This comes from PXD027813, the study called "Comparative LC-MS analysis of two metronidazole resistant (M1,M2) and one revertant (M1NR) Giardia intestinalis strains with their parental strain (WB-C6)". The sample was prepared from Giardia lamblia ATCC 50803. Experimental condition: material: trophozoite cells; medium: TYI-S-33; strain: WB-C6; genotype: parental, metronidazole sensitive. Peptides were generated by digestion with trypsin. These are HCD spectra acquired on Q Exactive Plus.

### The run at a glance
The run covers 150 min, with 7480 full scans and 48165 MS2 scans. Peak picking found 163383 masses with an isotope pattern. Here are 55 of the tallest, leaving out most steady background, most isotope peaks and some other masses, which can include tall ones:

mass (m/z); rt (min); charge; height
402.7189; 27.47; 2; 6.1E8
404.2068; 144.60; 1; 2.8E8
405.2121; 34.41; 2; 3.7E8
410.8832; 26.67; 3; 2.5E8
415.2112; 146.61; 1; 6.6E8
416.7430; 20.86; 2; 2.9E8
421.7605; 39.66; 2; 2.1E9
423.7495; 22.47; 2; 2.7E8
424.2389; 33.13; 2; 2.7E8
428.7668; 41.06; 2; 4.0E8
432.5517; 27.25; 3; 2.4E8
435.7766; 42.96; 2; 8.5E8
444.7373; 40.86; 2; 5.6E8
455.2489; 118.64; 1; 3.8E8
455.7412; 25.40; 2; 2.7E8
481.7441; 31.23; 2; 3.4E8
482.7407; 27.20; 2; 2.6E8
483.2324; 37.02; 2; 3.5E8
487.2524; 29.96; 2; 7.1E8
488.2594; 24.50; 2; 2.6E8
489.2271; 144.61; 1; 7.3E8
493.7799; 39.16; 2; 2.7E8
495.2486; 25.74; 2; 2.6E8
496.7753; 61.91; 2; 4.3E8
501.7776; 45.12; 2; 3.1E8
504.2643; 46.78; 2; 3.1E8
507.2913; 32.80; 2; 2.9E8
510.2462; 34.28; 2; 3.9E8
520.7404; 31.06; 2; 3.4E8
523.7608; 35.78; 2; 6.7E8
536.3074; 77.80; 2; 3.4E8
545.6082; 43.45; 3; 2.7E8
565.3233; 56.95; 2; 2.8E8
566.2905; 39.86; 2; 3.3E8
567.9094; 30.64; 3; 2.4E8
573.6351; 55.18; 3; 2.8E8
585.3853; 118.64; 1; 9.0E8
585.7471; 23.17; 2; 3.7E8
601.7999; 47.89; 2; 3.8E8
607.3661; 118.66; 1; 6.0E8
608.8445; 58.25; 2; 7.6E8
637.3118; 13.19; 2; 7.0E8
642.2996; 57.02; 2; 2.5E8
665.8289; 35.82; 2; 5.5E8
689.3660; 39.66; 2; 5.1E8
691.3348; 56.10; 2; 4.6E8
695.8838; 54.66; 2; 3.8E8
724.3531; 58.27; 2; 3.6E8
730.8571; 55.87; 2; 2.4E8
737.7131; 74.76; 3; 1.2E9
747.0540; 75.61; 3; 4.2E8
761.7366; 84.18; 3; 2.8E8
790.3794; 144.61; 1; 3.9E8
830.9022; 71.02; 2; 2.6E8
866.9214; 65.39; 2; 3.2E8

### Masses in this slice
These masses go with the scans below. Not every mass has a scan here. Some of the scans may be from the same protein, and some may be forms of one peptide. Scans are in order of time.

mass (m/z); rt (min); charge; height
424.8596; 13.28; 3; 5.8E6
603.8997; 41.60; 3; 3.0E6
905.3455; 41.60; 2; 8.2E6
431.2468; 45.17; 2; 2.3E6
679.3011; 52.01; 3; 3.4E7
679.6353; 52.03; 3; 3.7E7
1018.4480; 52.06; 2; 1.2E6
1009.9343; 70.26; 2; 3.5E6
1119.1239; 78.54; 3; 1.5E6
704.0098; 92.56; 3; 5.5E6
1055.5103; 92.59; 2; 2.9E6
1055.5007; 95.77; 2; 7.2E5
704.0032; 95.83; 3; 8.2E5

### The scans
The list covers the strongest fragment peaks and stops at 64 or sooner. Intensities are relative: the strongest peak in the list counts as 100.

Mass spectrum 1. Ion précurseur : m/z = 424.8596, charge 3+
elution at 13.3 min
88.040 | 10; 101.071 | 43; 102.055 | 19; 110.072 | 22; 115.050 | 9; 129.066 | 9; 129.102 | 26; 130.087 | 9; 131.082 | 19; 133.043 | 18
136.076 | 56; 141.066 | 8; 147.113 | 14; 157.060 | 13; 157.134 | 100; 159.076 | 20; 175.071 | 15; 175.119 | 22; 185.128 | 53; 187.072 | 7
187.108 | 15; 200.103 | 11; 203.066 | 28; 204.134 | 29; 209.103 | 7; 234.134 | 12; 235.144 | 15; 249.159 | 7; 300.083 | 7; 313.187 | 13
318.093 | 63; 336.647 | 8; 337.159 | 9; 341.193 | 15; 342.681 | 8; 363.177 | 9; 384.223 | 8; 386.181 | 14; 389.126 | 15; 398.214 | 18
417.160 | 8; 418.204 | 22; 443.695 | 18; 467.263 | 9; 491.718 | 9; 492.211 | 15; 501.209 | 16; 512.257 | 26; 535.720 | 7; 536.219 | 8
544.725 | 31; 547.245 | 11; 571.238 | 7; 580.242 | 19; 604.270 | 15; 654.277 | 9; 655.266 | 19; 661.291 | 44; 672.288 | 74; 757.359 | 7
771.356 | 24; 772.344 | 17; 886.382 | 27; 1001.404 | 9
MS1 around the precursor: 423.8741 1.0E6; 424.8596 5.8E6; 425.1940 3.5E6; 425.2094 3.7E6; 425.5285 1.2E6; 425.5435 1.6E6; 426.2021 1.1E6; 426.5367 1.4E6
Peak annotations:
immonium D	88.040
immonium H	110.072
y1-18	129.102
y1-17	130.087
internal AS-28	131.082
immonium C(cam)	133.043
internal AS-18	141.066
y1	147.113
a2	157.134
internal AS	159.076
internal SD-28	175.071
b2	185.128
y2-17	187.108
internal SD	203.066
y2	204.134
internal SDD-18	300.083
internal SDD	318.093
y6(2+)	336.647
y3	341.193
y7(2+)	386.181
y4	398.214
internal SDDV	417.160
y8(2+)	443.695
y9(2+)	501.209
y5	512.257
y10-18(2+)	535.720
y10-18(2+) isotope	536.219
y10(2+)	544.725
y11-18(2+)	571.238
y11(2+)	580.242
y6-17	655.266
y6	672.288
y7	771.356
y8	886.382
y9	1001.404
Top candidate: LASDDVC(+57.02)NGHGK (99%)
Protein: Neurogenic locus notch homolog protein (GL50803_0016322, A8BIQ0)

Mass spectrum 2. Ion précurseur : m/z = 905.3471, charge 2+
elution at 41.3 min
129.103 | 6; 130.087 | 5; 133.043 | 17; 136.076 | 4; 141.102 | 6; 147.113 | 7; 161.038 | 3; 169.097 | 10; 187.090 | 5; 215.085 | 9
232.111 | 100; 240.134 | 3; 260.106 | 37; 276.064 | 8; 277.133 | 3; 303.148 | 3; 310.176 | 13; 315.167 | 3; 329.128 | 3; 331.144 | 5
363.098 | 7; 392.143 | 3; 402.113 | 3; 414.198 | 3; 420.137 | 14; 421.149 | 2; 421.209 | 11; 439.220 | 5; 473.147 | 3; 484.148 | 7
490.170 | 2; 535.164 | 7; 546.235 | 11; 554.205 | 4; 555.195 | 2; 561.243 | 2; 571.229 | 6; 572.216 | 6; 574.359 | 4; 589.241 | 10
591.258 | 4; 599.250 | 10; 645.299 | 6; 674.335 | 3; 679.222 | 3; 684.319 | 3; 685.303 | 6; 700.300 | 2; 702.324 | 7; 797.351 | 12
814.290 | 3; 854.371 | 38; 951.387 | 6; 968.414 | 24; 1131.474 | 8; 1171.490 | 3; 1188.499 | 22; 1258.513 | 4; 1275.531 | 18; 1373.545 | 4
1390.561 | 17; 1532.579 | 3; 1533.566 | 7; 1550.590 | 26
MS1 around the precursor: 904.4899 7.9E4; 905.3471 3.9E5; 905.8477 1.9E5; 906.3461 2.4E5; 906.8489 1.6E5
Peak annotations:
y1-18	129.103
y1-17	130.087
a1	133.043
immonium Y	136.076
y1	147.113
a2	232.111
b2	260.106
internal C(+57.02)D	276.064
y2	310.176
internal C(+57.02)DS	363.098
a3	392.143
b3	420.137
y3-18	421.209
y3	439.220
b4	535.164
y4	599.250
b6	679.222
y5	700.300
y6	797.351
y7	854.371
y8-17	951.387
y8	968.414
y9	1131.474
y10	1188.499
y11-17	1258.513
y11	1275.531
y12-17	1373.545
y12	1390.561
y13-18	1532.579
y13-17	1533.566
y13	1550.590
Top candidate: C(+57.02)VC(+57.02)DSGYNGPTC(+57.02)EYK (99%)
Protein: Neurogenic locus notch homolog protein (GL50803_0016322, A8BIQ0)

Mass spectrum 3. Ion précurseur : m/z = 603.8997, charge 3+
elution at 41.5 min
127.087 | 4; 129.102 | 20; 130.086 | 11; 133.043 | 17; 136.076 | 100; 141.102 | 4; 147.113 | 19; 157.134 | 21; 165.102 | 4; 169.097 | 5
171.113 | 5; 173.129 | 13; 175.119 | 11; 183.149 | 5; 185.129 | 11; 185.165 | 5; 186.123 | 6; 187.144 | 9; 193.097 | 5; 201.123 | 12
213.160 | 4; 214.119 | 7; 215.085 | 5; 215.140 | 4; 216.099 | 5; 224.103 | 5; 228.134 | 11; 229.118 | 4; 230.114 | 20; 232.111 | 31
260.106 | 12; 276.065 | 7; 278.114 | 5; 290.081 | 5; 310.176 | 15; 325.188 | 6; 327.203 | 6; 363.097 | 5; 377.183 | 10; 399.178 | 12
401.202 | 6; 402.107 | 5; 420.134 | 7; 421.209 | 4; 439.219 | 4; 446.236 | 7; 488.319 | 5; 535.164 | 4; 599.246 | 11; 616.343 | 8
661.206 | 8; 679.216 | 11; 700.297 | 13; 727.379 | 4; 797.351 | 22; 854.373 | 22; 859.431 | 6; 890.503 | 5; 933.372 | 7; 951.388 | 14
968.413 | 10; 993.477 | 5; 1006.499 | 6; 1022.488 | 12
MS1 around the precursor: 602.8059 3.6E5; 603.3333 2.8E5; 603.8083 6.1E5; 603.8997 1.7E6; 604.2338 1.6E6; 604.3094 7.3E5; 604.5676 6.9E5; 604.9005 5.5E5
Same neutral mass as scan 2, at another charge and at about the same time. The peaks in common include scan 2's y1, y2, y3, y4, y5, y6, y7 and y8.
Peak annotations:
y1-18	129.102
y1-17	130.086
a1	133.043
immonium Y	136.076
y1	147.113
a2	232.111
b2	260.106
internal C(+57.02)D	276.065
internal YN	278.114
internal C(+57.02)E	290.081
y2	310.176
internal C(+57.02)DS	363.097
y6(2+)	399.178
b3	420.134
y3-18	421.209
y3	439.219
b4	535.164
y4	599.246
b6-18	661.206
b6	679.216
y5	700.297
y6	797.351
y7	854.373
y8-17	951.388
y8	968.413
Top candidate: C(+57.02)VC(+57.02)DSGYNGPTC(+57.02)EYK (99%)
Protein: Neurogenic locus notch homolog protein (GL50803_0016322, A8BIQ0)

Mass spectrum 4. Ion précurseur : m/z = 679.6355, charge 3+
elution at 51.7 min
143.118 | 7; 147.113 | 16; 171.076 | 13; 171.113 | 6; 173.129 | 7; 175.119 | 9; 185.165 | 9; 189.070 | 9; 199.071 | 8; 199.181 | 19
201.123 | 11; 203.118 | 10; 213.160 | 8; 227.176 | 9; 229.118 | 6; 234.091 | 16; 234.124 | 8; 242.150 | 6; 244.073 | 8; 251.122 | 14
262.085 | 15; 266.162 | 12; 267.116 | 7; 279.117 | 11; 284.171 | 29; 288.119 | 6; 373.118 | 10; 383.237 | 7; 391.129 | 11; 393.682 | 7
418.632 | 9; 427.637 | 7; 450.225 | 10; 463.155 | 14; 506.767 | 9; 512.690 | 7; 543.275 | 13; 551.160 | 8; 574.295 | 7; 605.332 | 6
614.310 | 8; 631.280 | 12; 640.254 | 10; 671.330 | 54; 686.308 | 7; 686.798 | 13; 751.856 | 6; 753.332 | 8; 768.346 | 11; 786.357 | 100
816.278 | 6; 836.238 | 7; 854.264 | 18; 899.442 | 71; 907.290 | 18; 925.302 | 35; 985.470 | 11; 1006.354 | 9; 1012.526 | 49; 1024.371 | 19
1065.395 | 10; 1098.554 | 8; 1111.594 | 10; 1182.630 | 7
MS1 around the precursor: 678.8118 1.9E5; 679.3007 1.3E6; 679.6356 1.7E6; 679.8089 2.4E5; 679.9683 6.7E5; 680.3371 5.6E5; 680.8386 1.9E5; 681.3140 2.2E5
Peak annotations:
internal AV-28	143.118
y1	147.113
internal AV	171.113
internal VL-28	185.165
internal LI-28	199.181
internal ID-28	201.123
internal VL	213.160
internal LI	227.176
internal ID	229.118
a2	234.091
b2-18	244.073
b2	262.085
y2-18	266.162
y2	284.171
internal SEA	288.119
b3-18	373.118
y3	383.237
b3	391.129
y7(2+)	393.682
y8(2+)	450.225
y9(2+)	506.767
y4	543.275
b4	551.160
y5	614.310
y6	671.330
y7-18	768.346
y7	786.357
b7	854.264
y8	899.442
b8-18	907.290
b8	925.302
b9-18	1006.354
y9	1012.526
b9	1024.371
y10	1111.594
y11	1182.630
Top candidate: C(+57.02)TEC(+57.02)SSEAVLIDGAC(+57.02)VHK at M+1 (99%)
Protein: Neurogenic locus notch homolog protein (GL50803_0016322, A8BIQ0)

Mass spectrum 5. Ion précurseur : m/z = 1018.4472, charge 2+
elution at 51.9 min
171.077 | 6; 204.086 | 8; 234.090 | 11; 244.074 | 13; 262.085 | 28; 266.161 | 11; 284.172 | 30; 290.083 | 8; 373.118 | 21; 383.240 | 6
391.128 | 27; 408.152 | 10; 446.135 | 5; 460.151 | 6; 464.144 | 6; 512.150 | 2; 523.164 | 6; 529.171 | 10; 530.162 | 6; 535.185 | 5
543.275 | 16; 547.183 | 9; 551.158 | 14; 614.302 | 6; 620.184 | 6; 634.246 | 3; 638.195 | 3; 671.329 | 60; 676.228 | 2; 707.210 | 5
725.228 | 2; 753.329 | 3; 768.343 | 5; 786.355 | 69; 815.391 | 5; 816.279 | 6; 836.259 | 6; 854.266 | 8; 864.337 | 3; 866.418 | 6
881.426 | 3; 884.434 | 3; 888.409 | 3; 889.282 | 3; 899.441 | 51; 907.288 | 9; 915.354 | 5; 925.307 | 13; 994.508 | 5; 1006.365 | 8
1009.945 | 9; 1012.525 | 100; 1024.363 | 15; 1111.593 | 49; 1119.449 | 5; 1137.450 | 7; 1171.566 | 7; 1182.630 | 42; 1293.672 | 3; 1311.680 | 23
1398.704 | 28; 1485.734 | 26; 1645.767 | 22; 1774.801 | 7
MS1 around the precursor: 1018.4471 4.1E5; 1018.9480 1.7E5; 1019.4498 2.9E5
Peak annotations:
a2	234.090
b2-18	244.074
b2	262.085
y2-18	266.161
y2	284.172
b3-18	373.118
y3	383.240
b3	391.128
internal EC(+57.02)SS	464.144
a4	523.164
y4	543.275
b4	551.158
y5	614.302
b5-18	620.184
b5	638.195
y6	671.329
b6-18	707.210
b6	725.228
y7-18	768.343
y7	786.355
b7-18	836.259
b7	854.266
y8-18	881.426
y8	899.441
b8-18	907.288
b8	925.307
y9-18	994.508
b9-18	1006.365
y9	1012.525
b9	1024.363
y10	1111.593
b10-18	1119.449
b10	1137.450
y11	1182.630
y12-18	1293.672
y12	1311.680
y13	1398.704
y14	1485.734
y15	1645.767
y16	1774.801
Top candidate: C(+57.02)TEC(+57.02)SSEAVLIDGAC(+57.02)VHK (99%)
Protein: Neurogenic locus notch homolog protein (GL50803_0016322, A8BIQ0)

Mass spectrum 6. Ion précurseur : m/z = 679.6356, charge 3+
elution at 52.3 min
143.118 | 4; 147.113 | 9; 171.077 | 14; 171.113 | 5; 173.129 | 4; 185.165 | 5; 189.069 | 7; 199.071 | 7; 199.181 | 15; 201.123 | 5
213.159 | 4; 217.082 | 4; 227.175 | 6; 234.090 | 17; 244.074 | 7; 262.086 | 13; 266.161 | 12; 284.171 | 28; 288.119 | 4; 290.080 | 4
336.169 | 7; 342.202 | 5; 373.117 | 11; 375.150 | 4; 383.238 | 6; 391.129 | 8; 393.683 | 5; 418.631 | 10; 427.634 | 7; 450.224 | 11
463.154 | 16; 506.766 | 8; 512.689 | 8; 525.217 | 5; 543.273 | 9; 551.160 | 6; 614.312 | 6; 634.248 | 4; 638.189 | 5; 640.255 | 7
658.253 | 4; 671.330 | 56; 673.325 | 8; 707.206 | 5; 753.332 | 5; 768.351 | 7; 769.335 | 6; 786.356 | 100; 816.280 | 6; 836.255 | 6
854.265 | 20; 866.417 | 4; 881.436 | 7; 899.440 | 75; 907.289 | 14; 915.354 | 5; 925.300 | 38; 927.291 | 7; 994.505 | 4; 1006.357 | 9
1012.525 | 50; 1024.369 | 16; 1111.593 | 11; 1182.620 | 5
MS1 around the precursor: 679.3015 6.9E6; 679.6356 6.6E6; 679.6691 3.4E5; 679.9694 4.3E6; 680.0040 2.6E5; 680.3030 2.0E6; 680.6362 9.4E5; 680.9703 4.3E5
Peak annotations:
internal AV-28	143.118
y1	147.113
internal AV	171.113
internal VL-28	185.165
internal SE-18	199.071
internal LI-28	199.181
internal VL	213.159
internal SE	217.082
internal LI	227.175
a2	234.090
b2-18	244.074
b2	262.086
y2-18	266.161
y2	284.171
internal SEA	288.119
internal EC(+57.02)	290.080
y6(2+)	336.169
internal LID	342.202
b3-18	373.117
internal SSEA	375.150
y3	383.238
b3	391.129
y7(2+)	393.683
y8(2+)	450.224
y9(2+)	506.766
y4	543.273
b4	551.160
y5	614.312
b5	638.189
y6	671.330
b6-18	707.206
y7-18	768.351
y7-17	769.335
y7	786.356
b7-18	836.255
b7	854.265
y8-18	881.436
y8	899.440
b8-18	907.289
b8	925.300
y9-18	994.505
b9-18	1006.357
y9	1012.525
b9	1024.369
y10	1111.593
y11	1182.620
Top candidate: C(+57.02)TEC(+57.02)SSEAVLIDGAC(+57.02)VHK at M+1 (99%)
Protein: Neurogenic locus notch homolog protein (GL50803_0016322, A8BIQ0)

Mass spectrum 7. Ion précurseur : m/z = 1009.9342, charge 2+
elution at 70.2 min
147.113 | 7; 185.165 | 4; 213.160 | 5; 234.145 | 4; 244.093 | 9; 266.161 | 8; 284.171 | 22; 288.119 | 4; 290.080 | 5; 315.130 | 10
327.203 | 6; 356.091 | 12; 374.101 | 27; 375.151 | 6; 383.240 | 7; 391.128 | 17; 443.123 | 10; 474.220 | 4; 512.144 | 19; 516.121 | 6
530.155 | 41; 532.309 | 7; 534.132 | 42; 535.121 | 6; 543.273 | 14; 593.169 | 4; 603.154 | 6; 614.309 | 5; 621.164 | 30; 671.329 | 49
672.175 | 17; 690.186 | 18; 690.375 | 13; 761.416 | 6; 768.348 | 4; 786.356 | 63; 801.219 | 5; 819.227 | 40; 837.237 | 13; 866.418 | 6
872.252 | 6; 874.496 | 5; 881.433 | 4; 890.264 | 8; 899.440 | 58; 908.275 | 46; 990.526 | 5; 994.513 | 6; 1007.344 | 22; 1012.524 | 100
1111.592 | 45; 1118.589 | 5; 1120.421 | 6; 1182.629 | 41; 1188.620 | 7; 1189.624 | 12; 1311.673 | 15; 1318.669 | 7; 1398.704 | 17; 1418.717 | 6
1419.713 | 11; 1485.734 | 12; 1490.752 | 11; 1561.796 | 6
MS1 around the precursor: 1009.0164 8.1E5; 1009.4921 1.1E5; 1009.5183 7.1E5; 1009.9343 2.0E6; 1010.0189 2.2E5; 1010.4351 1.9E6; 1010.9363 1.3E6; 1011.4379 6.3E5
Relative to scan 5, this peptide measures about 17.03 Da lighter. Recurring here: scan 5's y7, y8, y9, y10, y11, y12, y13 and y14. Shifted by that mass: that scan's b3 to 374.101, b4 to 534.132, b5 to 621.164, b7 to 837.237, b8 to 908.275.
Peak annotations:
y1	147.113
internal VL-28	185.165
internal VL	213.160
internal DGA	244.093
y2-18	266.161
y2	284.171
internal SEA	288.119
internal EC(+57.02)	290.080
b3-18	356.091
b3	374.101
internal SSEA	375.151
y3	383.240
internal TEC(+57.02)	391.128
b4-18	516.121
b4	534.132
y4	543.273
a5	593.169
b5-18	603.154
y5	614.309
b5	621.164
y6	671.329
b6-18	690.186
y7-18	768.348
y7	786.356
b7-18	819.227
b7	837.237
y8-18	881.433
b8-18	890.264
y8	899.440
b8	908.275
y9-18	994.513
b9	1007.344
y9	1012.524
y10	1111.592
b10	1120.421
y11	1182.629
y12	1311.673
y13	1398.704
y14	1485.734
Top candidate: C(+39.99)TEC(+57.02)SSEAVLIDGAC(+57.02)VHK (70%); alternatively something unlisted (30%)
Protein: Neurogenic locus notch homolog protein (GL50803_0016322, A8BIQ0), if the peptide is right

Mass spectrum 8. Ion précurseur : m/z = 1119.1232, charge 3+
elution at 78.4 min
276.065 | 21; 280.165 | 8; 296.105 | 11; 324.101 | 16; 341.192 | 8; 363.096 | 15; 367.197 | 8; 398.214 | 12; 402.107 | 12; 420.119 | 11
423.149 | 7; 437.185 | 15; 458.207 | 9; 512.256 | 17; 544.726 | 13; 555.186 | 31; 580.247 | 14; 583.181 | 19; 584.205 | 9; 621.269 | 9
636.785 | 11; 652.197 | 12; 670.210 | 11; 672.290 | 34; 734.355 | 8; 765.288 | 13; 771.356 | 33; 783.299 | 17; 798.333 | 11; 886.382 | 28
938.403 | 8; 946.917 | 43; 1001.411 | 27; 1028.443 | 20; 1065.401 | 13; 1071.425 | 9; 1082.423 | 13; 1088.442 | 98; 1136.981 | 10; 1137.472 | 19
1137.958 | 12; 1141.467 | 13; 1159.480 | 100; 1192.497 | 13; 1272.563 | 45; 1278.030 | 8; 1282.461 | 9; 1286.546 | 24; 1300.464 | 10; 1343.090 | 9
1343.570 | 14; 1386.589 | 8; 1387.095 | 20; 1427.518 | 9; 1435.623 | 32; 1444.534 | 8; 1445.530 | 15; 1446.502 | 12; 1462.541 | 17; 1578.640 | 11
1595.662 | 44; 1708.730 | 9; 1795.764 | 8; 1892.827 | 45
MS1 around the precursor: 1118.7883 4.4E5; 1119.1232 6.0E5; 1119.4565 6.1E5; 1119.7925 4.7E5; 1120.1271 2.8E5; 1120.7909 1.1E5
Peak annotations:
b2	276.065
internal C(+57.02)Y-28	296.105
internal C(+57.02)Y	324.101
y3	341.192
b3	363.096
y4	398.214
b4-18	402.107
b4	420.119
internal DSGY	423.149
internal IC(+57.02)Y	437.185
internal PSIC(+57.02)	458.207
y5	512.256
y10(2+)	544.726
a5	555.186
y11(2+)	580.247
b5	583.181
internal PSIC(+57.02)Y	621.269
y12(2+)	636.785
b6-18	652.197
b6	670.210
y6	672.290
internal PSIC(+57.02)YL	734.355
b7-18	765.288
y7	771.356
b7	783.299
y14(2+)	798.333
y8	886.382
y17-17(2+)	938.403
y17(2+)	946.917
y9	1001.411
y18(2+)	1028.443
b10-17	1065.401
y10-17	1071.425
b10	1082.423
y10	1088.442
y20(2+)	1136.981
y11-18	1141.467
y11	1159.480
y21-17(2+)	1192.497
y12	1272.563
y23-17(2+)	1278.030
b12-17	1282.461
y23(2+)	1286.546
y24(2+)	1343.090
y25(2+)	1386.589
y25(2+) isotope	1387.095
y13	1435.623
b13-18	1444.534
b13-18 isotope	1445.530
b13	1462.541
y14-17	1578.640
y14	1595.662
y15	1708.730
y16	1795.764
y17	1892.827
Top candidate: C(+57.02)DSGYSLGNQGC(+57.02)YPSIC(+57.02)YLASDDVC(+57.02)NGHGK at M+1 (99%)
Protein: Neurogenic locus notch homolog protein (GL50803_0016322, A8BIQ0)

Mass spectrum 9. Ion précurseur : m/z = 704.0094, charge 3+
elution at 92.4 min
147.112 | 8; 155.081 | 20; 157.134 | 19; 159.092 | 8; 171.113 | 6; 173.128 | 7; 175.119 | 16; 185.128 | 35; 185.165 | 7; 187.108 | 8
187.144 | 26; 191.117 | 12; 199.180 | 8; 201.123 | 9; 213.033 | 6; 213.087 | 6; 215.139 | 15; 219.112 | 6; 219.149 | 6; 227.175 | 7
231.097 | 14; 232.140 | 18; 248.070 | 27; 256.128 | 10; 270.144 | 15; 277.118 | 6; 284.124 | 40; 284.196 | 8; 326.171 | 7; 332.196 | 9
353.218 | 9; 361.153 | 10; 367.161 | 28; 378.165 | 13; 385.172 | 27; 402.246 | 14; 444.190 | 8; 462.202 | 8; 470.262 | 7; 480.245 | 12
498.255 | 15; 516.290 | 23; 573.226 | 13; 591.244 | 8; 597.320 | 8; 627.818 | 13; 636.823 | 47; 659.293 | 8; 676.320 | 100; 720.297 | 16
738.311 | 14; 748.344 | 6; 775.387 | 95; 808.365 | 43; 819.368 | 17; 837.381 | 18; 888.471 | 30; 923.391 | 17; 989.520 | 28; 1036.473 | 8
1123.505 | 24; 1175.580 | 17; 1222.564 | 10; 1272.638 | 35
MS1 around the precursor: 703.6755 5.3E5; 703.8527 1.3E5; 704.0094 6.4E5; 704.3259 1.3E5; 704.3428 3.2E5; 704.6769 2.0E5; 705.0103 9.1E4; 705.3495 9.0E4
Peak annotations:
internal PG	155.081
internal GL	171.113
y1	175.119
internal LT-28	187.144
internal TE-18	213.087
internal LT	215.139
internal TE	231.097
y2	232.140
b2	248.070
internal EF	277.118
internal PGE	284.124
b3	361.153
internal TEF	378.165
internal PGET	385.172
y4	402.246
b4-18	444.190
b4	462.202
internal PGETL	498.255
y5	516.290
b5	591.244
internal PGETLV	597.320
y12-18(2+)	627.818
y12(2+)	636.823
y6-17	659.293
y6	676.320
b6-18	720.297
b6	738.311
y7	775.387
b7-18	819.368
b7	837.381
y8	888.471
y9	989.520
y11	1175.580
y12	1272.638
Top candidate: SC(+57.02)LTEFVPGETLVC(+57.02)NGLGR at M+1 (99%)
Protein: Neurogenic locus notch homolog protein (GL50803_0016322, A8BIQ0)

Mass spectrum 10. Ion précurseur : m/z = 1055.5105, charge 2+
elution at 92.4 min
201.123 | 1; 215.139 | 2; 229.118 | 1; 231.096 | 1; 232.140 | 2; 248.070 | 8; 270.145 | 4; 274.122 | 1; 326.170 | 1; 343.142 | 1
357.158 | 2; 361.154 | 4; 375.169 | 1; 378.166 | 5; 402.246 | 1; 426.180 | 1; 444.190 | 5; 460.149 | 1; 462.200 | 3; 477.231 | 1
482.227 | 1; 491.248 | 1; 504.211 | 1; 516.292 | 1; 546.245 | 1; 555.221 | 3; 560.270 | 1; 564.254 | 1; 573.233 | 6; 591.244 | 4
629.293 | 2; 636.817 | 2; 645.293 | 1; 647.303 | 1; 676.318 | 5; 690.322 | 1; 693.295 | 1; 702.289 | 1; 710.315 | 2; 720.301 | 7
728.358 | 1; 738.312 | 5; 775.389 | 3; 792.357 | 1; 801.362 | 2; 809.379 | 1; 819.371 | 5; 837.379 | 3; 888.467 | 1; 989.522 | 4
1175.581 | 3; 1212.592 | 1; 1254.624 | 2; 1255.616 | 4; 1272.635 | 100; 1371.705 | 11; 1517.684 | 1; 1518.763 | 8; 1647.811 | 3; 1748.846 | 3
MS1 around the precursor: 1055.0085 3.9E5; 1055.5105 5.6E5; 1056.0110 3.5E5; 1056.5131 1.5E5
Peak annotations:
internal LT	215.139
internal TE	231.096
y2	232.140
b2	248.070
internal C(+57.02)L	274.122
b3-18	343.142
internal C(+57.02)LT-18	357.158
b3	361.154
internal C(+57.02)LT	375.169
internal TEF	378.166
y4	402.246
b4-18	444.190
b4	462.200
internal TEFV	477.231
internal LTEF	491.248
internal C(+57.02)LTE	504.211
y5	516.292
b5-18	573.233
b5	591.244
y12(2+)	636.817
y6	676.318
a6	710.315
b6-18	720.301
b6	738.312
y7	775.389
a7	809.379
b7-18	819.371
b7	837.379
y8	888.467
y9	989.522
y11	1175.581
y12-18	1254.624
y12-17	1255.616
y12	1272.635
y13	1371.705
y14	1518.763
y15	1647.811
y16	1748.846
Top candidate: SC(+57.02)LTEFVPGETLVC(+57.02)NGLGR at M+1 (99%)
Protein: Neurogenic locus notch homolog protein (GL50803_0016322, A8BIQ0)

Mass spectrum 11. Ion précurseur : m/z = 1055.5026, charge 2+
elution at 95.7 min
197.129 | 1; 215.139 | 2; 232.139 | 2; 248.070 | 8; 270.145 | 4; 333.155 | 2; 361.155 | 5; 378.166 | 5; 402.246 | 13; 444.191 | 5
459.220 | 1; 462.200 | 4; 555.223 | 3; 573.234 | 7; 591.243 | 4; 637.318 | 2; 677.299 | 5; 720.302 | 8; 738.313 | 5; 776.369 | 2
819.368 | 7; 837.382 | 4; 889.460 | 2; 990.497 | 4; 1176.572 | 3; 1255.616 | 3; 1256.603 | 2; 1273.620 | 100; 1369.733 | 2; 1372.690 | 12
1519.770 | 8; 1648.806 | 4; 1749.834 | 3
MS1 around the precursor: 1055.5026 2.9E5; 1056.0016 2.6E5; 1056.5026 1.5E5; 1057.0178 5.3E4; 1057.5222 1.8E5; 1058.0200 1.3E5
Peak annotations:
internal VP	197.129
internal LT	215.139
y2	232.139
b2	248.070
a3	333.155
b3	361.155
internal TEF	378.166
y4	402.246
b4-18	444.191
b4	462.200
b5-18	573.234
b5	591.243
y12(2+)	637.318
y6	677.299
b6-18	720.302
b6	738.313
y7	776.369
b7-18	819.368
b7	837.382
y8	889.460
y9	990.497
y11	1176.572
y12-18	1255.616
y12-17	1256.603
y12	1273.620
y13	1372.690
y14	1519.770
y15	1648.806
y16	1749.834
Top candidate: SC(+57.02)LTEFVPGETLVC(+57.02)N(+0.98)GLGR (99%)
Protein: Neurogenic locus notch homolog protein (GL50803_0016322, A8BIQ0)

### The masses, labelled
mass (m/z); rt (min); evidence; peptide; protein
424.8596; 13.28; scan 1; LASDDVC(+57.02)NGHGK; GL50803_0016322
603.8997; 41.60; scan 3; C(+57.02)VC(+57.02)DSGYNGPTC(+57.02)EYK; GL50803_0016322
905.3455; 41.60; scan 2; C(+57.02)VC(+57.02)DSGYNGPTC(+57.02)EYK; GL50803_0016322
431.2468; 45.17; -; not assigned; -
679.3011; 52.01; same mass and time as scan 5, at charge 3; C(+57.02)TEC(+57.02)SSEAVLIDGAC(+57.02)VHK; GL50803_0016322
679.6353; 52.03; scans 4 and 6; C(+57.02)TEC(+57.02)SSEAVLIDGAC(+57.02)VHK at M+1; GL50803_0016322
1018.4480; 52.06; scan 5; C(+57.02)TEC(+57.02)SSEAVLIDGAC(+57.02)VHK; GL50803_0016322
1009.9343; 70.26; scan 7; C(+39.99)TEC(+57.02)SSEAVLIDGAC(+57.02)VHK (uncertain); GL50803_0016322, if the peptide is right
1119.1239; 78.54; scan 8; C(+57.02)DSGYSLGNQGC(+57.02)YPSIC(+57.02)YLASDDVC(+57.02)NGHGK at M+1; GL50803_0016322
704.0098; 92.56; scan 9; SC(+57.02)LTEFVPGETLVC(+57.02)NGLGR at M+1; GL50803_0016322
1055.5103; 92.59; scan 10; SC(+57.02)LTEFVPGETLVC(+57.02)NGLGR at M+1; GL50803_0016322
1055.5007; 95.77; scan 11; SC(+57.02)LTEFVPGETLVC(+57.02)N(+0.98)GLGR; GL50803_0016322
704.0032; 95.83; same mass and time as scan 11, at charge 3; SC(+57.02)LTEFVPGETLVC(+57.02)N(+0.98)GLGR; GL50803_0016322

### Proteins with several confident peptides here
- Scans 1, 2, 3, 4, 5, 6, 8, 9, 10 and 11: 5 peptides of Neurogenic locus notch homolog protein (GL50803_0016322, A8BIQ0). These scans cover residues 52-81, 145-181 and 237-251 of its 592 residues. Scan 7 may belong here too.